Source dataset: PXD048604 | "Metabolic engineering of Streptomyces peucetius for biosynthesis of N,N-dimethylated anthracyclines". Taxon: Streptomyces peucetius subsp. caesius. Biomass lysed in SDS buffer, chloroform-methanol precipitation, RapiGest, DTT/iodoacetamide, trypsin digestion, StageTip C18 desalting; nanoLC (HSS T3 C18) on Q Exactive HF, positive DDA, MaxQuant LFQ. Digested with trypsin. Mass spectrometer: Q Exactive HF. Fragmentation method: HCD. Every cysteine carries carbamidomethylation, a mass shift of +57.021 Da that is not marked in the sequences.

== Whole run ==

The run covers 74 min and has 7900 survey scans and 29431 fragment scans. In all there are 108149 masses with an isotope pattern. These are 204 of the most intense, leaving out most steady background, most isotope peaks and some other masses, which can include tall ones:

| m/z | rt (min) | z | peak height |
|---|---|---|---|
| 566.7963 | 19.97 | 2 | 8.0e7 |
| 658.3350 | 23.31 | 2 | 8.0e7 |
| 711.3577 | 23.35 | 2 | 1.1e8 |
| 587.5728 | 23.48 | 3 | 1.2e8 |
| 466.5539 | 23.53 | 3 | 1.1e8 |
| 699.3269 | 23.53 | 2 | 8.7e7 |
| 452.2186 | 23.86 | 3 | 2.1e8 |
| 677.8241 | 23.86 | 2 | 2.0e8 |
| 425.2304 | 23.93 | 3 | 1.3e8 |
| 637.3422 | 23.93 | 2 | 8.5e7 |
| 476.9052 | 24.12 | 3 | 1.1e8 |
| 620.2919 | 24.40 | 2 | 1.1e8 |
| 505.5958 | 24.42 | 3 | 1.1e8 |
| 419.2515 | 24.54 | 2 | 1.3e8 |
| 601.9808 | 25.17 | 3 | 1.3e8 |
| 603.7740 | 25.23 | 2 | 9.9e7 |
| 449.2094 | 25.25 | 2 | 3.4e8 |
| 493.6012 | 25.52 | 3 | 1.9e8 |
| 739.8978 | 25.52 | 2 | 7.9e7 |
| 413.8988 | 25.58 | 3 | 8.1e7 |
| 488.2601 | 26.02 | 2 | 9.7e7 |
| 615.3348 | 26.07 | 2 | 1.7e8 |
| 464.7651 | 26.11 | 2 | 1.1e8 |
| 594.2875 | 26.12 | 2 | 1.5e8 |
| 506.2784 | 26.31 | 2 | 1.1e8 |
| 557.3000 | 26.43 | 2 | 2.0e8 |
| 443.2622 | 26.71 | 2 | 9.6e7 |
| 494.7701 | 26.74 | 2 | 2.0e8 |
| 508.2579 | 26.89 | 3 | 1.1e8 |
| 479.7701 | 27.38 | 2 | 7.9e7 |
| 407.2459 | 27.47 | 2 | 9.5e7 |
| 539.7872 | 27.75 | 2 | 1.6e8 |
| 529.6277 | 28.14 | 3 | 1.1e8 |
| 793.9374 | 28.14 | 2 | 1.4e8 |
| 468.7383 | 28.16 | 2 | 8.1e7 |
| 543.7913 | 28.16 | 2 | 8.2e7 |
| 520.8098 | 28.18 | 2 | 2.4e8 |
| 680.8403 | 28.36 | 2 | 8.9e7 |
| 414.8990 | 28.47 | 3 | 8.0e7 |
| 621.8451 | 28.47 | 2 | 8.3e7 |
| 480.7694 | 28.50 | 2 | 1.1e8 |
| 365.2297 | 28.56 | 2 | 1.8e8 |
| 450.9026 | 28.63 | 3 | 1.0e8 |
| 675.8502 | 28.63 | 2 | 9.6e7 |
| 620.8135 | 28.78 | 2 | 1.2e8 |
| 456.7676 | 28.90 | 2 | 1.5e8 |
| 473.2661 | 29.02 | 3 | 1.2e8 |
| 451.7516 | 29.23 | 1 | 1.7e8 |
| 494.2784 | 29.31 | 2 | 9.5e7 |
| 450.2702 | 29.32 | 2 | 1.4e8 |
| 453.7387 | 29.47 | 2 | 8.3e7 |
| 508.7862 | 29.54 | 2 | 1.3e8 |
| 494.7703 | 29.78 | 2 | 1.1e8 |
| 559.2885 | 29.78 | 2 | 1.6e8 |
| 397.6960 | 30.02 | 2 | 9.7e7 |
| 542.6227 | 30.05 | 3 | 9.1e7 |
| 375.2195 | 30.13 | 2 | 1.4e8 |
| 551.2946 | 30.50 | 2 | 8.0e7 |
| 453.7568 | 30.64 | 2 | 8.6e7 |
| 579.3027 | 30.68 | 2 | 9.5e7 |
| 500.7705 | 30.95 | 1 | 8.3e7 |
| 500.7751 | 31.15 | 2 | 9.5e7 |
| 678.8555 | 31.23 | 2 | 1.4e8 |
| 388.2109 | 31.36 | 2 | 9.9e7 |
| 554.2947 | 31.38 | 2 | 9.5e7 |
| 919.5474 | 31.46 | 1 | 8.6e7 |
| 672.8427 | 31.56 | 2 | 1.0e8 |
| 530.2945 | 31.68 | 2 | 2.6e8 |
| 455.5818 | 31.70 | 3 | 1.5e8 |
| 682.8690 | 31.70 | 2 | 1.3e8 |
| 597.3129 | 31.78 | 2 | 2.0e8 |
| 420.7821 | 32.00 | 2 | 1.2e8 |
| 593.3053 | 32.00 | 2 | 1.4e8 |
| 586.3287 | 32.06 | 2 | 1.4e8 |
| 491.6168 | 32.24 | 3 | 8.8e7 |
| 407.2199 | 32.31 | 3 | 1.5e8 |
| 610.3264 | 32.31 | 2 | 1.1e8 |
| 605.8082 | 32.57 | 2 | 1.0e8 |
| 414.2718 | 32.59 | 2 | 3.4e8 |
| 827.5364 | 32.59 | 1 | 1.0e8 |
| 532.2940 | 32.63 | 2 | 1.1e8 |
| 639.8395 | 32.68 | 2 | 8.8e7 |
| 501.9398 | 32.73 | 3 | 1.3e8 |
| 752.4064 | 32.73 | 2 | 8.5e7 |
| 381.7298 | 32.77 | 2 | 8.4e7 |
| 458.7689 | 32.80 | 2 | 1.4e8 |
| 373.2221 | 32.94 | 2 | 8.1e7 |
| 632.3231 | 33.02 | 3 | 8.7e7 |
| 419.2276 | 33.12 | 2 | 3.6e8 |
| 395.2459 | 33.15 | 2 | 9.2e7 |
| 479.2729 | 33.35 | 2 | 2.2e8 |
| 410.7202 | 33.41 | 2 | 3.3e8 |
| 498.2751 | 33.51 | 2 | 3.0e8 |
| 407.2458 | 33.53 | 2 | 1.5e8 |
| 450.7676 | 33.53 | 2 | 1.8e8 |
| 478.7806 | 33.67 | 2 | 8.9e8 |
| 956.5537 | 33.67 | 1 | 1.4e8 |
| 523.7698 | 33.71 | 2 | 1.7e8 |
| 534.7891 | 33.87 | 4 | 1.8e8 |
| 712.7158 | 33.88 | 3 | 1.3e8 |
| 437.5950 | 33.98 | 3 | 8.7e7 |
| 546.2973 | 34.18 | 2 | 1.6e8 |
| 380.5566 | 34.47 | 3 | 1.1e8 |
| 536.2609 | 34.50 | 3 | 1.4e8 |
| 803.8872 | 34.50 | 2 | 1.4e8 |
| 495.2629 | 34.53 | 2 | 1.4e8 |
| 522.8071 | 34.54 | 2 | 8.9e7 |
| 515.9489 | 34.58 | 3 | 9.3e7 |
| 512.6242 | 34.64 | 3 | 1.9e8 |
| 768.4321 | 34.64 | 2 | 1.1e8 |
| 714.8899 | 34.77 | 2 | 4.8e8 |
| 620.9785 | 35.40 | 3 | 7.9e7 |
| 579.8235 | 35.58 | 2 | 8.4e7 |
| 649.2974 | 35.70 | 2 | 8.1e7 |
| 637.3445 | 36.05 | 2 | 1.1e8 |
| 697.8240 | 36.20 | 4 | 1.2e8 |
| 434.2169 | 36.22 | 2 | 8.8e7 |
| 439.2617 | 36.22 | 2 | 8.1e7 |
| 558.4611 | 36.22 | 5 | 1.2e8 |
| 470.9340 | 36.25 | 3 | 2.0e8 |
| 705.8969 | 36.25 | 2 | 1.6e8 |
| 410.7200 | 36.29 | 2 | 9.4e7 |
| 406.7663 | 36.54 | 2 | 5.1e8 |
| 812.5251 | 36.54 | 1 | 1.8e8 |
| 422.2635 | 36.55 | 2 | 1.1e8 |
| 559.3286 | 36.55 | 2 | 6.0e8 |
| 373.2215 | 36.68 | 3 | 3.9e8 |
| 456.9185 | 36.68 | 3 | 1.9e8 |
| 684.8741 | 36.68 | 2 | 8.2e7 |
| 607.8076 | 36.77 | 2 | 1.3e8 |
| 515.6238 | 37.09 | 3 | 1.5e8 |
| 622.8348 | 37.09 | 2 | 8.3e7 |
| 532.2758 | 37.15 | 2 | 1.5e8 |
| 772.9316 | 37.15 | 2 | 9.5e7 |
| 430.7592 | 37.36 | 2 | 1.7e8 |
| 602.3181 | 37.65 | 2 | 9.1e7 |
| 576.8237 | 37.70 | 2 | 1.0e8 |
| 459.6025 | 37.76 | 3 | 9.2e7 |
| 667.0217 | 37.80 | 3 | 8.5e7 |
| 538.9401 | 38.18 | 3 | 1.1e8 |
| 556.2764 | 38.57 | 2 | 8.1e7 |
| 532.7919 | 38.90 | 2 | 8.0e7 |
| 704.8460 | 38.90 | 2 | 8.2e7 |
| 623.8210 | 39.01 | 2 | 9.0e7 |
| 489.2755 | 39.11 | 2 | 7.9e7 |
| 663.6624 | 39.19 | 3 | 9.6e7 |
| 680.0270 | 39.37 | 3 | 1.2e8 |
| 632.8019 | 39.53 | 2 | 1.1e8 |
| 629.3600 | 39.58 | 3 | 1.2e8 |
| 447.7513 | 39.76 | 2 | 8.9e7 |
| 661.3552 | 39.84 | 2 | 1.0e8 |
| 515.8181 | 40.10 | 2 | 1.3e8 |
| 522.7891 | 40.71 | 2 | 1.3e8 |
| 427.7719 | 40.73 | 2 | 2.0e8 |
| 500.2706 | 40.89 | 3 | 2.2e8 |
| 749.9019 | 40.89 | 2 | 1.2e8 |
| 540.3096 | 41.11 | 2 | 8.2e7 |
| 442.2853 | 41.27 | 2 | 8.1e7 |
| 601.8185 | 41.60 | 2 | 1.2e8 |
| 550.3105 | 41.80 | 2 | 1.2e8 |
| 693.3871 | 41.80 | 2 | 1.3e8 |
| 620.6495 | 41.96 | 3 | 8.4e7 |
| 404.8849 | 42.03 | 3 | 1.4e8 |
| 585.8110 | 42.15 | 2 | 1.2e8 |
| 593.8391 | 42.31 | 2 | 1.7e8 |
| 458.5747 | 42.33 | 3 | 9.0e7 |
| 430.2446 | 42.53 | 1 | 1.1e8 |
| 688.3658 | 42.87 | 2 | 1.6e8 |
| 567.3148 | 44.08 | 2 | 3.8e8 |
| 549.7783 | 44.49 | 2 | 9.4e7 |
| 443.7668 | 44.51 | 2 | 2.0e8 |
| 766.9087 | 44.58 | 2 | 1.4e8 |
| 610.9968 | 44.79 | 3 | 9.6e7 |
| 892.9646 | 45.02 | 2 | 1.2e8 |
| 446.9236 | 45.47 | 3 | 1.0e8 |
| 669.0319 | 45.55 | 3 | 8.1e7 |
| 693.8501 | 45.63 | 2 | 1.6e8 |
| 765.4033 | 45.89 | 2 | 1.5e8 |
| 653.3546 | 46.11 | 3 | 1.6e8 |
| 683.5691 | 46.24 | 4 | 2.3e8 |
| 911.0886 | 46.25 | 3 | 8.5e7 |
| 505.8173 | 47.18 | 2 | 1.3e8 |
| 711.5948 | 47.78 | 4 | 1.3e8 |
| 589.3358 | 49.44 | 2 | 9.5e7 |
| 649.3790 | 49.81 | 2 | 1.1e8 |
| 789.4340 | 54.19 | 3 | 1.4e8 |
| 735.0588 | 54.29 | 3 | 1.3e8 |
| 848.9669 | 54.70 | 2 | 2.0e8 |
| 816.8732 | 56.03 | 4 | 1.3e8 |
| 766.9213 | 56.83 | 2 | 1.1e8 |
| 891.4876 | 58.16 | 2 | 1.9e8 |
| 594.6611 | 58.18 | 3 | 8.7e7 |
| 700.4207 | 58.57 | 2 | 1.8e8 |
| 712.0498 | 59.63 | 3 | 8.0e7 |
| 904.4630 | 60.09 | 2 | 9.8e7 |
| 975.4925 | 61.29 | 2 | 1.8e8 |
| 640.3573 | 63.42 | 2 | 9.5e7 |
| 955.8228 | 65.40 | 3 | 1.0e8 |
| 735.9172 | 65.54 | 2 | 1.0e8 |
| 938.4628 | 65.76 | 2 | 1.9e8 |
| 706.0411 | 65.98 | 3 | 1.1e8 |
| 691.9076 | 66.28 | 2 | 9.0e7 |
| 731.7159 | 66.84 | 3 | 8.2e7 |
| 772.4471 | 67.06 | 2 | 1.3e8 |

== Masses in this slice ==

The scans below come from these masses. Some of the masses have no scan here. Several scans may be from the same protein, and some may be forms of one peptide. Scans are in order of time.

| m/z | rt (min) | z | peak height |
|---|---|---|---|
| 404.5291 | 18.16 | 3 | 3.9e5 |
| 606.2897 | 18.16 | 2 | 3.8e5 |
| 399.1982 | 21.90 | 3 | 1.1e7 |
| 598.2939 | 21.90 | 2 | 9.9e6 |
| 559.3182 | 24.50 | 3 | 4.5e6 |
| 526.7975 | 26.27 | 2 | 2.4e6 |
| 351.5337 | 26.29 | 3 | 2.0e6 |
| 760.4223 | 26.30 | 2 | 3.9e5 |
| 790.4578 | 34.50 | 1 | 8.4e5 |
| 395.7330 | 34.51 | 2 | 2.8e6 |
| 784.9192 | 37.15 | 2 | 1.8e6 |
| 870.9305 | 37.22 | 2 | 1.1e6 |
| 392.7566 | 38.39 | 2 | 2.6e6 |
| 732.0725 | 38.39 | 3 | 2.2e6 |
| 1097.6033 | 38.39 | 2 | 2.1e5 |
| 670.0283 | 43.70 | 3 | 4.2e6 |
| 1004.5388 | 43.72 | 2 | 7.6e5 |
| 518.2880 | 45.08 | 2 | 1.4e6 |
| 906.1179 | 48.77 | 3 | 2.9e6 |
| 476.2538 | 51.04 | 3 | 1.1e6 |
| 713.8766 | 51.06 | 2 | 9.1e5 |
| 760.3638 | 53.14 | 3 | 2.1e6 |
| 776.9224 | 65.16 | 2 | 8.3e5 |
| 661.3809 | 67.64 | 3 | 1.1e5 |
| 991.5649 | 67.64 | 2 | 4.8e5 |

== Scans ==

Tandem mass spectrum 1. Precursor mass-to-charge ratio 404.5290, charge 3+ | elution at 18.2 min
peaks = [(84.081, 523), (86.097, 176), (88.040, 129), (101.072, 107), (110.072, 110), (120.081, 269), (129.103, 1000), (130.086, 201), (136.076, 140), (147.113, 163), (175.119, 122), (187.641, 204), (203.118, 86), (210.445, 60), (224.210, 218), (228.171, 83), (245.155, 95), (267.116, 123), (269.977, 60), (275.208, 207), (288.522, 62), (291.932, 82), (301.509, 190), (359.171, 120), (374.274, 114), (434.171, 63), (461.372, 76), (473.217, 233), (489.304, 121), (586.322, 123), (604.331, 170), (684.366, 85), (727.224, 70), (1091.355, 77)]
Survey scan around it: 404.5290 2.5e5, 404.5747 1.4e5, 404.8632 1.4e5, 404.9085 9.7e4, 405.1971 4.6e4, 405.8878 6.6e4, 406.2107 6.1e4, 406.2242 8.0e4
Match: M[Oxidation]FQNADDVKK
Match probability: 99%
Annotation:
84.081 Imm-K-NH3
88.040 Imm-D
101.072 Imm-Q
120.081 Imm-F
129.103 y1-H2O
130.086 y1-NH3
147.113 y1
187.641 y3++
245.155 y4++
267.116 a2
275.208 y2
359.171 b3-CH4SO
374.274 y3
473.217 b4-CH4SO
489.304 y4
586.322 y5-H2O
604.331 y5

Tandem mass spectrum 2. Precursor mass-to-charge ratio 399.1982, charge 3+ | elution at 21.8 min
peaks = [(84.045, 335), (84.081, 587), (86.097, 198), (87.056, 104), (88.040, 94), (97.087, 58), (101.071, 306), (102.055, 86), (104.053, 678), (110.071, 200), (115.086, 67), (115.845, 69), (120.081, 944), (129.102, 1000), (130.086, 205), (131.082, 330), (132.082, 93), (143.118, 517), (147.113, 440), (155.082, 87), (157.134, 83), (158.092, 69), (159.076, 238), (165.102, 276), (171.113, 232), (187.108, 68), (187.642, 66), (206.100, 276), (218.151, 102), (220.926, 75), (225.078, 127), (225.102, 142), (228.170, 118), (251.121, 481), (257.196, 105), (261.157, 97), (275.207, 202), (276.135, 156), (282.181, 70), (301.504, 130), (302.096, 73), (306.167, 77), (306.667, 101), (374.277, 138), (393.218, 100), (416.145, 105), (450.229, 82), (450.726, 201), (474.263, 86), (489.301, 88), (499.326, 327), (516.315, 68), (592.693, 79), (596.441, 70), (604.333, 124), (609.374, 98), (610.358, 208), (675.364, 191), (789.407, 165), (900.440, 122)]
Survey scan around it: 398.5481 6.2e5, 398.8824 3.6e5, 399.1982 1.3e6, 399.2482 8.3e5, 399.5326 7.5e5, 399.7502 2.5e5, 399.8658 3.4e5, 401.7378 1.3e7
Against scan 1, this peptide measures about 15.99 Da lighter. Shared peaks include that scan's y1, y2, y3, y3++, y4 and y5.
Match: MFQNADDVKK
Match probability: 99%
Annotation:
84.045 Imm-Q-NH3
84.081 Imm-K-NH3
87.056 Imm-N
88.040 Imm-D
101.071 Imm-Q
104.053 Imm-M
120.081 Imm-F
129.102 y1-H2O
130.086 y1-NH3
147.113 y1
187.642 y3++
251.121 a2
257.196 y2-H2O
275.207 y2
302.096 internal-ADD
374.277 y3
450.229 y8-H2O++
450.726 y8-NH3++
489.301 y4
604.333 y5
675.364 y6
789.407 y7
900.440 y8-NH3

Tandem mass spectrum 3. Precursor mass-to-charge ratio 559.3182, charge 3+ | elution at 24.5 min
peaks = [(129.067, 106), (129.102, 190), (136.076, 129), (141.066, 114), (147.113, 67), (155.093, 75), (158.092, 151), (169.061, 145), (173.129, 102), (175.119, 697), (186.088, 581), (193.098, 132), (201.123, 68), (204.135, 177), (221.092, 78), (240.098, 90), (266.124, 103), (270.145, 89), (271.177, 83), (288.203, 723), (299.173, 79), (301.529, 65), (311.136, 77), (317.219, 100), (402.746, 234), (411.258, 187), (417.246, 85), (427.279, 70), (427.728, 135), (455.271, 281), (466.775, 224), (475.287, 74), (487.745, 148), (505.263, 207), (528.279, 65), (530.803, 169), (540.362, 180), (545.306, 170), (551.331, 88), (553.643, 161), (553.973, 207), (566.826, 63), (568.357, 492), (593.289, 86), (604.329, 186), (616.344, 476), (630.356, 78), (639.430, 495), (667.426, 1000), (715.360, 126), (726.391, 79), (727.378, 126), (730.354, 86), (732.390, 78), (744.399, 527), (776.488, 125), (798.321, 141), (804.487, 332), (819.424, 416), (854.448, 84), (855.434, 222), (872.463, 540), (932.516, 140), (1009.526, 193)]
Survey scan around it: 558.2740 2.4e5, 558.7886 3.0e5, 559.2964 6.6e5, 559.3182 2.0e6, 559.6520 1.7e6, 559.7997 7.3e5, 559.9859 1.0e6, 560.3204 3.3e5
Match: RVQAIVHQQAQELR
Match probability: 99%
Annotation:
158.092 y1-NH3
175.119 y1
266.124 internal-HQ
271.177 y2-NH3
288.203 y2
402.746 b7++
417.246 y3
427.279 a4
427.728 y7-H2O++
455.271 b4
466.775 b8++
505.263 y8++
528.279 y4-NH3
530.803 b9++
540.362 a5
545.306 y4
551.331 b5-NH3
553.643 parent-NH3+++
553.973 parent-NH3+++ iso1
568.357 b5
616.344 y5
630.356 b11++
639.430 a6
667.426 b6
726.391 y6-H2O
727.378 y6-NH3
744.399 y6
776.488 a7
804.487 b7
854.448 y7-H2O
855.434 y7-NH3
872.463 y7
1009.526 y8
Likely interfering peptide: ANISQGTELGK/2 at m/z 559.30, with y1 147.113, b2 186.088, y2 204.135, b3 299.173, y3 317.219, y6 604.329, y7 732.390, y8 819.424

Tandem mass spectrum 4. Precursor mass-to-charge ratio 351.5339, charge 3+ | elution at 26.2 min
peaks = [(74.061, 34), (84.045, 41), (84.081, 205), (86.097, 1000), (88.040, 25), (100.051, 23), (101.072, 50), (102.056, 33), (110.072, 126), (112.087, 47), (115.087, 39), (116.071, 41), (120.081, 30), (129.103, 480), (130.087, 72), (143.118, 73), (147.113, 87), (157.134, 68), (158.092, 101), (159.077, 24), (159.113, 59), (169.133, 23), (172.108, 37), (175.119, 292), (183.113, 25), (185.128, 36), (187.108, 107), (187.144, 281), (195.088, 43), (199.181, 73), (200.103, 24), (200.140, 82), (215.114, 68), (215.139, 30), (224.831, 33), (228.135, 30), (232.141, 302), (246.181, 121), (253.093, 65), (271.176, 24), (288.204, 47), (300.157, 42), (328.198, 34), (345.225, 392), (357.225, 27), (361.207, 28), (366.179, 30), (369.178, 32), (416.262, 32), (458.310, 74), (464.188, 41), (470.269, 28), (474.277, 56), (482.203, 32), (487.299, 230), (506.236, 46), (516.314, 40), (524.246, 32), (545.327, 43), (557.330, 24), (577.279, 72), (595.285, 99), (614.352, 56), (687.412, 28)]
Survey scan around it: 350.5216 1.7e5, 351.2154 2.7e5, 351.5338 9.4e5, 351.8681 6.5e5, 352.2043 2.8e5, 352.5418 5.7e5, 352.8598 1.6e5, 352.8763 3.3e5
Match: IDHGTALIGR
Match probability: 99%
Annotation:
74.061 Imm-T
86.097 Imm-L/I
88.040 Imm-D
110.072 Imm-H
112.087 Imm-R-NH3
157.134 internal-AL-CO
158.092 y1-NH3
159.077 internal-GT
175.119 y1
185.128 internal-AL
195.088 internal-HG
215.114 y2-NH3
232.141 y2
253.093 internal-DH
328.198 y3-NH3
345.225 y3
366.179 b3
458.310 y4
506.236 b5-H2O
524.246 b5
577.279 b6-H2O
595.285 b6
687.412 y7

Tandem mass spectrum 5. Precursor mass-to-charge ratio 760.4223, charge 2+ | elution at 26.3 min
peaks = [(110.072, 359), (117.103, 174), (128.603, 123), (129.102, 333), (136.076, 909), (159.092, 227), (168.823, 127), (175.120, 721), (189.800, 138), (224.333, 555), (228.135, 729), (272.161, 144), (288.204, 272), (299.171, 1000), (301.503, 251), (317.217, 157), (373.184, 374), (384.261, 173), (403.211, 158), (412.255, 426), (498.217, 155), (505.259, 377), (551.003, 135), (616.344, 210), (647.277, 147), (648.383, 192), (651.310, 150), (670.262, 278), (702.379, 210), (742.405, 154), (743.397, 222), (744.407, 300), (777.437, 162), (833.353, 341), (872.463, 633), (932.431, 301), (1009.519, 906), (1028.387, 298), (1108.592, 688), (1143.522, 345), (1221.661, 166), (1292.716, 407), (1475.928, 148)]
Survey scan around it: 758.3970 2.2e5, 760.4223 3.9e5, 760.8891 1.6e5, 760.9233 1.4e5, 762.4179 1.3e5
Compared with scan 3, the neutral mass is about 156.10 Da lighter. Shared peaks include scan 3's y1, y2, y5, y6, y7, y8 and y8++. Shifted by that mass: that scan's b4 to 299.171 (b3 here), b5 to 412.255 (b4 here), b7 to 648.383 (b6 here).
Match: VQAIVHQQAQELR
Match probability: 99%
Annotation:
110.072 Imm-H
175.120 y1
228.135 b2
288.204 y2
299.171 b3
384.261 a4
412.255 b4
505.259 y8++
616.344 y5
648.383 b6
702.379 y12-NH3++
744.407 y6
872.463 y7
1009.519 y8
1108.592 y9
1221.661 y10
1292.716 y11

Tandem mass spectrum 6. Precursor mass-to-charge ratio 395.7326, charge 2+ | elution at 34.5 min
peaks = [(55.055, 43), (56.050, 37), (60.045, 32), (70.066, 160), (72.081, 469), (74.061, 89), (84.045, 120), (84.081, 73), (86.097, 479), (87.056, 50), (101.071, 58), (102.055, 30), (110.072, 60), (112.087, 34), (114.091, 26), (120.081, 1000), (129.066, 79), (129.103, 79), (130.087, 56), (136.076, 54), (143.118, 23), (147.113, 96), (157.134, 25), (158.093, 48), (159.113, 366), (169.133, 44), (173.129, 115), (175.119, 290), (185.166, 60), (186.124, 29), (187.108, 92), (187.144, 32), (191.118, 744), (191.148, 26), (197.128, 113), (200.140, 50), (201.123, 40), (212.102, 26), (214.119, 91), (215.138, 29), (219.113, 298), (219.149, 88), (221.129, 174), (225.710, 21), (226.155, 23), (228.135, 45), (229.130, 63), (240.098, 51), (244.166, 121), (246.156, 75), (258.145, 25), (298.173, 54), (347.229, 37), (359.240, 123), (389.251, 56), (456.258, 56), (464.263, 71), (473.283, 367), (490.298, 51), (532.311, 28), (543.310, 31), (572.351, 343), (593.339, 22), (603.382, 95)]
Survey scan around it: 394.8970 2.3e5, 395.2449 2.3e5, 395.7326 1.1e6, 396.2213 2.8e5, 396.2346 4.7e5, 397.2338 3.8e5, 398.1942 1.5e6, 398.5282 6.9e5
Match: AFVNIAR
Match probability: 95%
Annotation:
72.081 Imm-V
86.097 Imm-L/I
87.056 Imm-N
112.087 Imm-R-NH3
120.081 Imm-F
158.093 y1-NH3
175.119 y1
186.124 internal-VN-CO
191.118 a2
200.140 internal-NI-CO
214.119 internal-VN
219.113 b2
228.135 internal-NI
229.130 y2-NH3
246.156 y2
359.240 y3
456.258 y4-NH3
473.283 y4
572.351 y5

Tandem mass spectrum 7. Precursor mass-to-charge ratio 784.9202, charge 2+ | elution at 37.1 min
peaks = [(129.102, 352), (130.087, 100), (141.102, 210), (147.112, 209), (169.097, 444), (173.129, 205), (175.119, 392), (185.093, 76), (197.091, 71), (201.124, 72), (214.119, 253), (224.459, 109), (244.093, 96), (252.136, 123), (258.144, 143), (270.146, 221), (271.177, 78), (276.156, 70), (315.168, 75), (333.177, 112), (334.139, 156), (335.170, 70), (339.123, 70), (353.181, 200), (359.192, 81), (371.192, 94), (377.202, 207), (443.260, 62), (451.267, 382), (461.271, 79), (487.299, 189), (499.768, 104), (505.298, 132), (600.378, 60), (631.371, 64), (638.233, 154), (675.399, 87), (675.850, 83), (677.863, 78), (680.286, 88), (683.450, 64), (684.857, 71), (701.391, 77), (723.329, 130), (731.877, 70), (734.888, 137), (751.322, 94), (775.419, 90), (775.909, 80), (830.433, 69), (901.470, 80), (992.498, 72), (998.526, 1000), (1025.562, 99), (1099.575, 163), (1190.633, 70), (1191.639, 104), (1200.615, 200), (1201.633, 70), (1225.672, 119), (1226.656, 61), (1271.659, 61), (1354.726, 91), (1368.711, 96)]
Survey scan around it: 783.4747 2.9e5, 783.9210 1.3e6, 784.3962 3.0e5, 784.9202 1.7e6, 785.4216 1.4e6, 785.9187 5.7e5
Match: TVPATTPAEVDAAVAR
Match probability: 99%
Annotation:
173.129 a2
175.119 y1
201.124 b2
252.136 internal-PAT-H2O
270.146 internal-PAT
371.192 internal-PATT
487.299 y5
499.768 y10++
675.850 y14-H2O++
684.857 y14++
701.391 y7
775.909 parent-H2O++
830.433 y8
901.470 y9
998.526 y10
1099.575 y11
1200.615 y12
1271.659 y13
1368.711 y14

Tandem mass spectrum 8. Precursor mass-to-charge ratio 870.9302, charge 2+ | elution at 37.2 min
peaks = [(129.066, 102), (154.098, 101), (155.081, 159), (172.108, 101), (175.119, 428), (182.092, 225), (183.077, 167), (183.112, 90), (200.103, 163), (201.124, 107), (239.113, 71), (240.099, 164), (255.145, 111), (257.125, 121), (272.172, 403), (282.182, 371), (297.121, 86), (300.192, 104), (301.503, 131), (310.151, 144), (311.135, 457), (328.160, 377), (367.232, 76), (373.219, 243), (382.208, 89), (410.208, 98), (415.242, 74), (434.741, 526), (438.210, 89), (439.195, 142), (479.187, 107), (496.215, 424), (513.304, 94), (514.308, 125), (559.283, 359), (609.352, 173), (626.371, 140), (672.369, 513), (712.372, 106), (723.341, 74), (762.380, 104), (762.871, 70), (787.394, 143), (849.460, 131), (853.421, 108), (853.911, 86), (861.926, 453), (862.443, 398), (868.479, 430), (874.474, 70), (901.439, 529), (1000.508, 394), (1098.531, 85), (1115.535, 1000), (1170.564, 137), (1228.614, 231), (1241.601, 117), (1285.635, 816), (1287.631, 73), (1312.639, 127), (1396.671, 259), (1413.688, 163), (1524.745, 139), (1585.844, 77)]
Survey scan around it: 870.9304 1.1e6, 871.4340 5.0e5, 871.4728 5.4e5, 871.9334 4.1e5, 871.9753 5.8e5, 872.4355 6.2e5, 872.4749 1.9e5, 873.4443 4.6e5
Match: QAQQGIDVNDLGETPR
Match probability: 99%
Annotation:
172.108 a2
175.119 y1
182.092 b2-H2O
183.077 b2-NH3
200.103 b2
255.145 y2-NH3
257.125 internal-QQ
272.172 y2
310.151 b3-H2O
311.135 b3-NH3
328.160 b3
373.219 y3
438.210 b4-H2O
439.195 b4-NH3
496.215 b5-NH3
559.283 y5
672.369 y6
723.341 b7-H2O
762.380 y14-H2O++
762.871 y14-NH3++
787.394 y7
861.926 parent-H2O++
901.439 y8
1000.508 y9
1115.535 y10
1228.614 y11
1285.635 y12
1396.671 y13-NH3
1413.688 y13
1524.745 y14-NH3

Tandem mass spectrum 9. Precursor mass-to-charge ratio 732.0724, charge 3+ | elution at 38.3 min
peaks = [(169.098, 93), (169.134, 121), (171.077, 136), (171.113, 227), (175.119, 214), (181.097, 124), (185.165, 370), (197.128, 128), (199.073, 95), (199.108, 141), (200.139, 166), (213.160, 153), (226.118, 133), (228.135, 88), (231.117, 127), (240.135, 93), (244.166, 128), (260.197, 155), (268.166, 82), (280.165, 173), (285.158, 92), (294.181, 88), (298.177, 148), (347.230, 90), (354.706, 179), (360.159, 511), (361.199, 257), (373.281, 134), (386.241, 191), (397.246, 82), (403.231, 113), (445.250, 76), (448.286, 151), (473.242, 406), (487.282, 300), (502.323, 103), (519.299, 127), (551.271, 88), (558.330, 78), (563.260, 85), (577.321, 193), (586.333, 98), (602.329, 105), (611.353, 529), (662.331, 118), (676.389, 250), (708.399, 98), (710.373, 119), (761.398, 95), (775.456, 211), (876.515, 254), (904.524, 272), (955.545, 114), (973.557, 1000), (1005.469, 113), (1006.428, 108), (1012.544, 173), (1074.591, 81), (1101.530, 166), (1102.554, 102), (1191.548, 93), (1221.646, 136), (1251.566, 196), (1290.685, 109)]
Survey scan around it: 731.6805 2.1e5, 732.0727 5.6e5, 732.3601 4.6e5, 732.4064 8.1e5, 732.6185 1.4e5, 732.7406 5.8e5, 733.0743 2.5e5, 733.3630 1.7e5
Match: KVSAPAGPPVTSEPTVVETTVK
Match probability: 99%
Annotation:
169.098 internal-AP
169.134 internal-PV-CO
181.097 internal-PT-H2O
197.128 internal-PV
199.108 internal-PT
226.118 internal-PAG
240.135 internal-APA
294.181 internal-PPV
298.177 b3-NH3
347.230 y3
354.706 b8++
386.241 b4
397.246 internal-PTVV
403.231 b9++
487.282 y9++
577.321 y5
602.329 b13-H2O++
611.353 b7
676.389 y6
708.399 b8
710.373 b15++
775.456 y7
876.515 y8
904.524 b10
955.545 y9-H2O
973.557 y9
1074.591 b12-H2O
1221.646 b13
1290.685 y12
Likely interfering peptide: AVTGEDEVVDLCR/2 at m/z 731.85, with b2 171.113, y1 175.119, y4 563.260, y5 662.331, y6 761.398, y8 1005.469

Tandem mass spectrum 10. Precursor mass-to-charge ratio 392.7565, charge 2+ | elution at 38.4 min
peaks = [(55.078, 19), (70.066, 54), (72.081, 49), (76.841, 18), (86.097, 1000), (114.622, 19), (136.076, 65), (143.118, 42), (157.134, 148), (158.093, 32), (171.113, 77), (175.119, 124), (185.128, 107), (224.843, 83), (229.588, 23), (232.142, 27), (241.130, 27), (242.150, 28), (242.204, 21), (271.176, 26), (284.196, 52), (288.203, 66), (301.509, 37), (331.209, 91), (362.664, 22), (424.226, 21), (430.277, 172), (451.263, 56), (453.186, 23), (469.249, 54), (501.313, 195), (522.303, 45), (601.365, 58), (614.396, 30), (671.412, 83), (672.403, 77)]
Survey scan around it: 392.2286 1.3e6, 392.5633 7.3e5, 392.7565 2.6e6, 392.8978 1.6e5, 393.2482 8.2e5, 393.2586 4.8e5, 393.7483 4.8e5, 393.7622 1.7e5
Match: LGLAVVGR
Match probability: 99%
Annotation:
72.081 Imm-V
86.097 Imm-L/I
143.118 a2
157.134 internal-LA-CO
158.093 y1-NH3
171.113 b2
175.119 y1
185.128 internal-LA
232.142 y2
242.150 internal-GLA
284.196 b3
331.209 y3
430.277 y4
501.313 y5
614.396 y6
671.412 y7

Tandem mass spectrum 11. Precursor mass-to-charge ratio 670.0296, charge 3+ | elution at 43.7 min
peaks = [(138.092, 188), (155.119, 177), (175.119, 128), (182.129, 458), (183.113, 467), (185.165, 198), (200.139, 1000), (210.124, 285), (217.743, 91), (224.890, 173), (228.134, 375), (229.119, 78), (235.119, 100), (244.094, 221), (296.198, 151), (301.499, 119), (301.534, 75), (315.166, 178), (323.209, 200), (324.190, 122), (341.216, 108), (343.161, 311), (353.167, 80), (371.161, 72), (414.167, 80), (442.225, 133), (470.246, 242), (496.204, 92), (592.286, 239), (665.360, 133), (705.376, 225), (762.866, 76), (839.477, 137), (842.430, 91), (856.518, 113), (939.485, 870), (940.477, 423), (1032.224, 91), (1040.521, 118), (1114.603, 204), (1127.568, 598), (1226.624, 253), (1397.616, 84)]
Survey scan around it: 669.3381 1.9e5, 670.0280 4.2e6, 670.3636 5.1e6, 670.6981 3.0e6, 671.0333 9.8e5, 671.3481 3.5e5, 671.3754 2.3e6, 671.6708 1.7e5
Match: QVIVGGEVVSTPHLSQAMR
Match probability: 99%
Annotation:
175.119 y1
200.139 a2
210.124 b2-H2O
228.134 b2
229.119 internal-EV
235.119 internal-PH
244.094 internal-GGE
323.209 b3-H2O
324.190 b3-NH3
341.216 b3
343.161 internal-VGGE
470.246 y8++
592.286 y5
665.360 b7-H2O
705.376 y6
842.430 y7
939.485 y8
1040.521 y9
1127.568 y10
1226.624 y11

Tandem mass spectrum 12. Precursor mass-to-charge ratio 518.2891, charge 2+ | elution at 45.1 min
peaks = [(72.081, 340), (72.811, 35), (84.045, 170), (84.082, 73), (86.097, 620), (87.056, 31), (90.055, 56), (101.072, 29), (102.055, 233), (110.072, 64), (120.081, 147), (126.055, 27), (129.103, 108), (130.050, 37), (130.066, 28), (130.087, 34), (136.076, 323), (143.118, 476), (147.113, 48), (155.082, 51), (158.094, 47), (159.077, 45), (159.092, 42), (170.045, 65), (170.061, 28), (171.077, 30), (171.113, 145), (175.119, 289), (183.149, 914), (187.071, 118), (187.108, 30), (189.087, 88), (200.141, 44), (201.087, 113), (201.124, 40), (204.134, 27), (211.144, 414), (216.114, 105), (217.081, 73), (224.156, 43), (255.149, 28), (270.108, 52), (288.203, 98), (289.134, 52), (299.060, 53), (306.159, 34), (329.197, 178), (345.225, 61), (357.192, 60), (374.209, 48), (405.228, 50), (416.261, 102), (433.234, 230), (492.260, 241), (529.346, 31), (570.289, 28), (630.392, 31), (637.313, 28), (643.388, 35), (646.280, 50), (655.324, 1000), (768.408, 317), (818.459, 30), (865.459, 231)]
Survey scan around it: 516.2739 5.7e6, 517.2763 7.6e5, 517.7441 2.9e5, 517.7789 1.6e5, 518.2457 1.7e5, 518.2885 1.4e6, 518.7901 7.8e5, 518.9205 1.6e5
Match: AVPLYSVMR
Match probability: 99%
Annotation:
72.081 Imm-V
86.097 Imm-L/I
136.076 Imm-Y
143.118 a2
158.094 y1-NH3
171.113 b2
175.119 y1
183.149 internal-PL-CO
187.108 internal-SV
211.144 internal-PL
289.134 y2-NH3
306.159 y2
374.209 internal-PLY
405.228 y3
433.234 y7++
492.260 y4
637.313 y5-H2O
655.324 y5
768.408 y6
865.459 y7

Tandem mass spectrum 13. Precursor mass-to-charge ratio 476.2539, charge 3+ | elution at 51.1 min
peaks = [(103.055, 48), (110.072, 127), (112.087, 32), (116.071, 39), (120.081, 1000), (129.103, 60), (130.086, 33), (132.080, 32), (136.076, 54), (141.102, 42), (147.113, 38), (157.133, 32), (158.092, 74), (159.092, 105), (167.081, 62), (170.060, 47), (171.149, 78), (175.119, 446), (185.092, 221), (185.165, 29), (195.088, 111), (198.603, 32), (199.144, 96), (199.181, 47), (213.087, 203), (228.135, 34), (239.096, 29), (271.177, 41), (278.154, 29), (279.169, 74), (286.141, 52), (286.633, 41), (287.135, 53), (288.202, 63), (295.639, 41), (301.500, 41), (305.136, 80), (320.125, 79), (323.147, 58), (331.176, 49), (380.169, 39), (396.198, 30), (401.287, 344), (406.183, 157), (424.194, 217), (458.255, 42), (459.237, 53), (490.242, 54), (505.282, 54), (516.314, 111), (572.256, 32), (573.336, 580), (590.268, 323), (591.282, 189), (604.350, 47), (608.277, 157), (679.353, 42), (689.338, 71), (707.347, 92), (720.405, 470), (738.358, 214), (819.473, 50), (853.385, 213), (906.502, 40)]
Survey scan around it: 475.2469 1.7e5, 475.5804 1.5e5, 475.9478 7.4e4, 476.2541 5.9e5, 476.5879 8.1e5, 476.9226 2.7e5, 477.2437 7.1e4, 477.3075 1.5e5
Match: HGQTPSVFGDLLR
Match probability: 99%
Annotation:
110.072 Imm-H
112.087 Imm-R-NH3
120.081 Imm-F
158.092 y1-NH3
167.081 internal-PS-H2O
175.119 y1
185.092 internal-PS
195.088 b2
271.177 y2-NH3
286.141 internal-TPS
287.135 internal-GQT
288.202 y2
295.639 b6-H2O++
305.136 b3-H2O
320.125 internal-FGD
323.147 b3
396.198 a4
401.287 y3
406.183 b4-H2O
424.194 b4
516.314 y4
573.336 y5
590.268 b6-H2O
608.277 b6
679.353 a7
689.338 b7-H2O
707.347 b7
720.405 y6
819.473 y7
906.502 y8

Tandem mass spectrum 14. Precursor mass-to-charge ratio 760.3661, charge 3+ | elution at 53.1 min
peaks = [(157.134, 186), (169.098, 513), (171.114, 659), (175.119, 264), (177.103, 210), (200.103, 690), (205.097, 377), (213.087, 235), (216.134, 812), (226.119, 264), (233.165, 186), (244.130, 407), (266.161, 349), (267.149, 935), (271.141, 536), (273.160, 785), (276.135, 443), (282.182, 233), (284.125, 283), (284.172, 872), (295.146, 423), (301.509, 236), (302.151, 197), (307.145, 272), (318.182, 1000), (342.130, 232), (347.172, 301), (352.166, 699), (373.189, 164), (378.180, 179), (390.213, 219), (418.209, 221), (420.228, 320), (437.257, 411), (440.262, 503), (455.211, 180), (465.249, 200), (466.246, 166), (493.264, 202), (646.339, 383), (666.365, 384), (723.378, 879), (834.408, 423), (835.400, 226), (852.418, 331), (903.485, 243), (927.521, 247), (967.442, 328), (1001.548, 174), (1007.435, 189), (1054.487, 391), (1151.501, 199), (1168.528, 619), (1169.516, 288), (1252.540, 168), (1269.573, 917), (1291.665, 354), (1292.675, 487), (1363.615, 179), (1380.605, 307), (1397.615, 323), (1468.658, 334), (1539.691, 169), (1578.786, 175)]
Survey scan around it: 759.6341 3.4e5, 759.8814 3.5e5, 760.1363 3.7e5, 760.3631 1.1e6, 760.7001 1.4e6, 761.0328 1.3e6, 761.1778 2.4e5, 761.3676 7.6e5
Match: LGFFFGAAAQTNSDEGPEGVHK
Match probability: 99%
Annotation:
171.114 b2
177.103 internal-GF-CO
200.103 internal-AQ
205.097 internal-GF
266.161 y2-H2O
267.149 y2-NH3
271.141 internal-AAQ
276.135 internal-FGA
284.125 internal-EGP
284.172 y2
295.146 internal-FF
318.182 b3
347.172 internal-FGAA
352.166 internal-GFF
418.209 y8-NH3++
437.257 a4
440.262 y4
465.249 b4
666.365 y6
723.378 y7
834.408 y8-H2O
835.400 y8-NH3
852.418 y8
967.442 y9
1054.487 y10
1151.501 y11-NH3
1168.528 y11
1252.540 y12-NH3
1269.573 y12
1380.605 y13-NH3
1397.615 y13
1468.658 y14
1539.691 y15

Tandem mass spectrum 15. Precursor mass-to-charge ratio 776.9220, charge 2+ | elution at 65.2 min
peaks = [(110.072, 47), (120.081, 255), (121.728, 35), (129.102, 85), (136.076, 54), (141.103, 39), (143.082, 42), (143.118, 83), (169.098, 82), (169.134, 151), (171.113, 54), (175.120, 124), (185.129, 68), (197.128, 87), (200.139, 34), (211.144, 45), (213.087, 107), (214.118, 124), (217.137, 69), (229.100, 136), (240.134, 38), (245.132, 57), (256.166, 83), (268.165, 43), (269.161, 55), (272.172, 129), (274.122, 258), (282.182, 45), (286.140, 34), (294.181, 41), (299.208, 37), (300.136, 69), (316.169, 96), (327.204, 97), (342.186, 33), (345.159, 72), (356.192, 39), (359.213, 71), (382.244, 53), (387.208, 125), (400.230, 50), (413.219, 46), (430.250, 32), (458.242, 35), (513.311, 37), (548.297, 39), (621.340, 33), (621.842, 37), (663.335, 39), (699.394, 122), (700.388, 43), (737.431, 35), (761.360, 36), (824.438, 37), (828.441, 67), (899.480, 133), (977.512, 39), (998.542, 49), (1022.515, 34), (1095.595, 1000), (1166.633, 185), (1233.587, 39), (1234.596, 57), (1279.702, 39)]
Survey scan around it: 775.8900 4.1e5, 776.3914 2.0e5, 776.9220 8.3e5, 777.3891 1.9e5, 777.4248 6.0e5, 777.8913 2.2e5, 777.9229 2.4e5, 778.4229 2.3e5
Match: AAMLAPVAEWLQPR
Match probability: 99%
Annotation:
141.103 internal-AP-CO
143.082 b2
143.118 internal-VA-CO
169.098 internal-AP
169.134 internal-PV-CO
171.113 internal-VA
175.120 y1
185.129 internal-LA
197.128 internal-PV
217.137 internal-ML-CO
245.132 internal-ML
268.165 internal-APV
272.172 y2
274.122 b3
282.182 internal-LAP
316.169 internal-AML
359.213 a4
387.208 b4
400.230 y3
413.219 internal-MLAP
430.250 a5
458.242 b5
513.311 y4
548.297 y9++
699.394 y5
828.441 y6
899.480 y7
998.542 y8
1022.515 b10-H2O
1095.595 y9
1166.633 y10
1279.702 y11

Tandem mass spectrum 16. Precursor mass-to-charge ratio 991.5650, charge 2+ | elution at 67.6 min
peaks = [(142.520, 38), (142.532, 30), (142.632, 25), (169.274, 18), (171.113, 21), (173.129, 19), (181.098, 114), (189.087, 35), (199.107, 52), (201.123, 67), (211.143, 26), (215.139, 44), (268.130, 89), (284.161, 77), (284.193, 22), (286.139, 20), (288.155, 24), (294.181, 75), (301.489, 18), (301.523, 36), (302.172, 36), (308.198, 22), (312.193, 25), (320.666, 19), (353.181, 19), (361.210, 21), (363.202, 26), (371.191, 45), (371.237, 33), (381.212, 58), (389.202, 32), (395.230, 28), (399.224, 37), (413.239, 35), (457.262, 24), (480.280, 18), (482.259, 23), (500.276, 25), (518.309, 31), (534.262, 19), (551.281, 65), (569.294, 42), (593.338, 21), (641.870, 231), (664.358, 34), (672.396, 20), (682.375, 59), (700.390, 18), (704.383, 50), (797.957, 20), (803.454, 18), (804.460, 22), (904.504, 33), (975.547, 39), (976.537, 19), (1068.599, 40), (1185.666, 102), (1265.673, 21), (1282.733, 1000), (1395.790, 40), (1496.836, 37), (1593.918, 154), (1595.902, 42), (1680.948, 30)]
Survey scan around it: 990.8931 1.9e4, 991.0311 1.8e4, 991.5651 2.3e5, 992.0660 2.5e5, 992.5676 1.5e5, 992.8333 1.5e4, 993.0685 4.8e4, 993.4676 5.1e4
Match: TSISPTLPPLATVWFRPV
Match probability: 99%
Annotation:
171.113 internal-PT-CO
173.129 internal-SI-CO
181.098 internal-PT-H2O
189.087 b2
199.107 internal-PT
201.123 internal-SI
211.143 internal-LP
215.139 y2
268.130 internal-SPT-H2O
284.161 b3-H2O
286.139 internal-SPT
288.155 internal-SIS
294.181 internal-PTL-H2O
302.172 b3
308.198 internal-LPP
312.193 internal-PTL
361.210 a4
371.191 b4-H2O
371.237 y3
389.202 b4
399.224 internal-ISPT
480.280 internal-PPLAT
518.309 y4
569.294 b6-H2O
593.338 y10++
641.870 y11++
672.396 a7
682.375 b7-H2O
700.390 b7
704.383 y5
803.454 y6
904.504 y7
975.547 y8
1185.666 y10
1282.733 y11
1395.790 y12
1496.836 y13
1593.918 y14
1680.948 y15

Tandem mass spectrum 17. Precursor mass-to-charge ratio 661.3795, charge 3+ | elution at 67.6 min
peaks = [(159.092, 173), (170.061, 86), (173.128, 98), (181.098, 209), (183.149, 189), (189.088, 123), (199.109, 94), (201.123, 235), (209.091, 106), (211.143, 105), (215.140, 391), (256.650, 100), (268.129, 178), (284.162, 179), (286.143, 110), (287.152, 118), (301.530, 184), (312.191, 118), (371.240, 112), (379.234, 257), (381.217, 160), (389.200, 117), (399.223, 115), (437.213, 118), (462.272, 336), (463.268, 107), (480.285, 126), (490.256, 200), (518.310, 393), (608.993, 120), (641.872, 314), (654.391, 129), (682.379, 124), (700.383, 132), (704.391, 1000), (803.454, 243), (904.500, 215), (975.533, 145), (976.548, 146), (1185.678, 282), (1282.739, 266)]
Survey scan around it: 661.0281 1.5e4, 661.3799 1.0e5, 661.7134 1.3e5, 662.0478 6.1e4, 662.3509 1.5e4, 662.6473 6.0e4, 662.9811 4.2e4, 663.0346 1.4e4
Same neutral mass as scan 16, at another charge and at about the same time. The peaks in common include that scan's y4, y5, y6, y7, y8, y10, y11 and y11++.
Match: TSISPTLPPLATVWFRPV
Match probability: 99%
Annotation:
159.092 Imm-W
173.128 internal-SI-CO
181.098 internal-PT-H2O
183.149 internal-LP-CO
189.088 b2
199.109 internal-PT
201.123 internal-SI
211.143 internal-LP
215.140 y2
284.162 b3-H2O
312.191 internal-PTL
371.240 y3
379.234 internal-PPLA
389.200 b4
399.223 internal-ISPT
480.285 internal-PPLAT
490.256 internal-WFR
518.310 y4
641.872 y11++
682.379 b7-H2O
700.383 b7
704.391 y5
803.454 y6
904.500 y7
975.533 y8
1185.678 y10
1282.739 y11

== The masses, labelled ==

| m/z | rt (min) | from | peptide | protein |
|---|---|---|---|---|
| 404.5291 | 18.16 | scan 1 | M[Oxidation]FQNADDVKK | - |
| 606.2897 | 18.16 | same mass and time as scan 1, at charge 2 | M[Oxidation]FQNADDVKK | - |
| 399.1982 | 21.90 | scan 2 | MFQNADDVKK | - |
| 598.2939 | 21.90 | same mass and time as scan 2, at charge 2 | MFQNADDVKK | - |
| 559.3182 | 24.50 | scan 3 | RVQAIVHQQAQELR | histidine kinase (A0ABY6I571) |
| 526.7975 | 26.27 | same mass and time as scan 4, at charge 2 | IDHGTALIGR | histidine kinase (A0ABY6I571) |
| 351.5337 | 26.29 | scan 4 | IDHGTALIGR | histidine kinase (A0ABY6I571) |
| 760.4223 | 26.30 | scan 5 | VQAIVHQQAQELR | histidine kinase (A0ABY6I571) |
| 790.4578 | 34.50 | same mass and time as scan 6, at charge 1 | AFVNIAR | histidine kinase (A0ABY6I571) |
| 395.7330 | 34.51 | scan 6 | AFVNIAR | histidine kinase (A0ABY6I571) |
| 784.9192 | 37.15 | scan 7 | TVPATTPAEVDAAVAR | - |
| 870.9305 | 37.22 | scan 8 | QAQQGIDVNDLGETPR | histidine kinase (A0ABY6I571) |
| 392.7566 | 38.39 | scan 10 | LGLAVVGR | histidine kinase (A0ABY6I571) |
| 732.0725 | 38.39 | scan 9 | KVSAPAGPPVTSEPTVVETTVK | - |
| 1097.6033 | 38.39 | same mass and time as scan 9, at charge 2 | KVSAPAGPPVTSEPTVVETTVK | - |
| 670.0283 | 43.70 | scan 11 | QVIVGGEVVSTPHLSQAMR | - |
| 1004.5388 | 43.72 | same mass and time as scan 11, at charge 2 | QVIVGGEVVSTPHLSQAMR | - |
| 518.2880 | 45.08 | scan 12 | AVPLYSVMR | histidine kinase (A0ABY6I571) |
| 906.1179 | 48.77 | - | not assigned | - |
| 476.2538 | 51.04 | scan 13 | HGQTPSVFGDLLR | histidine kinase (A0ABY6I571) |
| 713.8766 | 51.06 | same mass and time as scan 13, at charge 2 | HGQTPSVFGDLLR | histidine kinase (A0ABY6I571) |
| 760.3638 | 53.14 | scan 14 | LGFFFGAAAQTNSDEGPEGVHK | - |
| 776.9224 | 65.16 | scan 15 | AAMLAPVAEWLQPR | - |
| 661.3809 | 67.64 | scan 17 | TSISPTLPPLATVWFRPV | - |
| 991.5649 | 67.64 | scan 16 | TSISPTLPPLATVWFRPV | - |

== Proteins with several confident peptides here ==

- Scans 3, 4, 5, 6, 8, 10, 12 and 13: 8 peptides of histidine kinase (OGH68_12040, A0ABY6I571). These scans cover residues 149-169, 175-197, 217-225 and 312-335 of its 510 residues.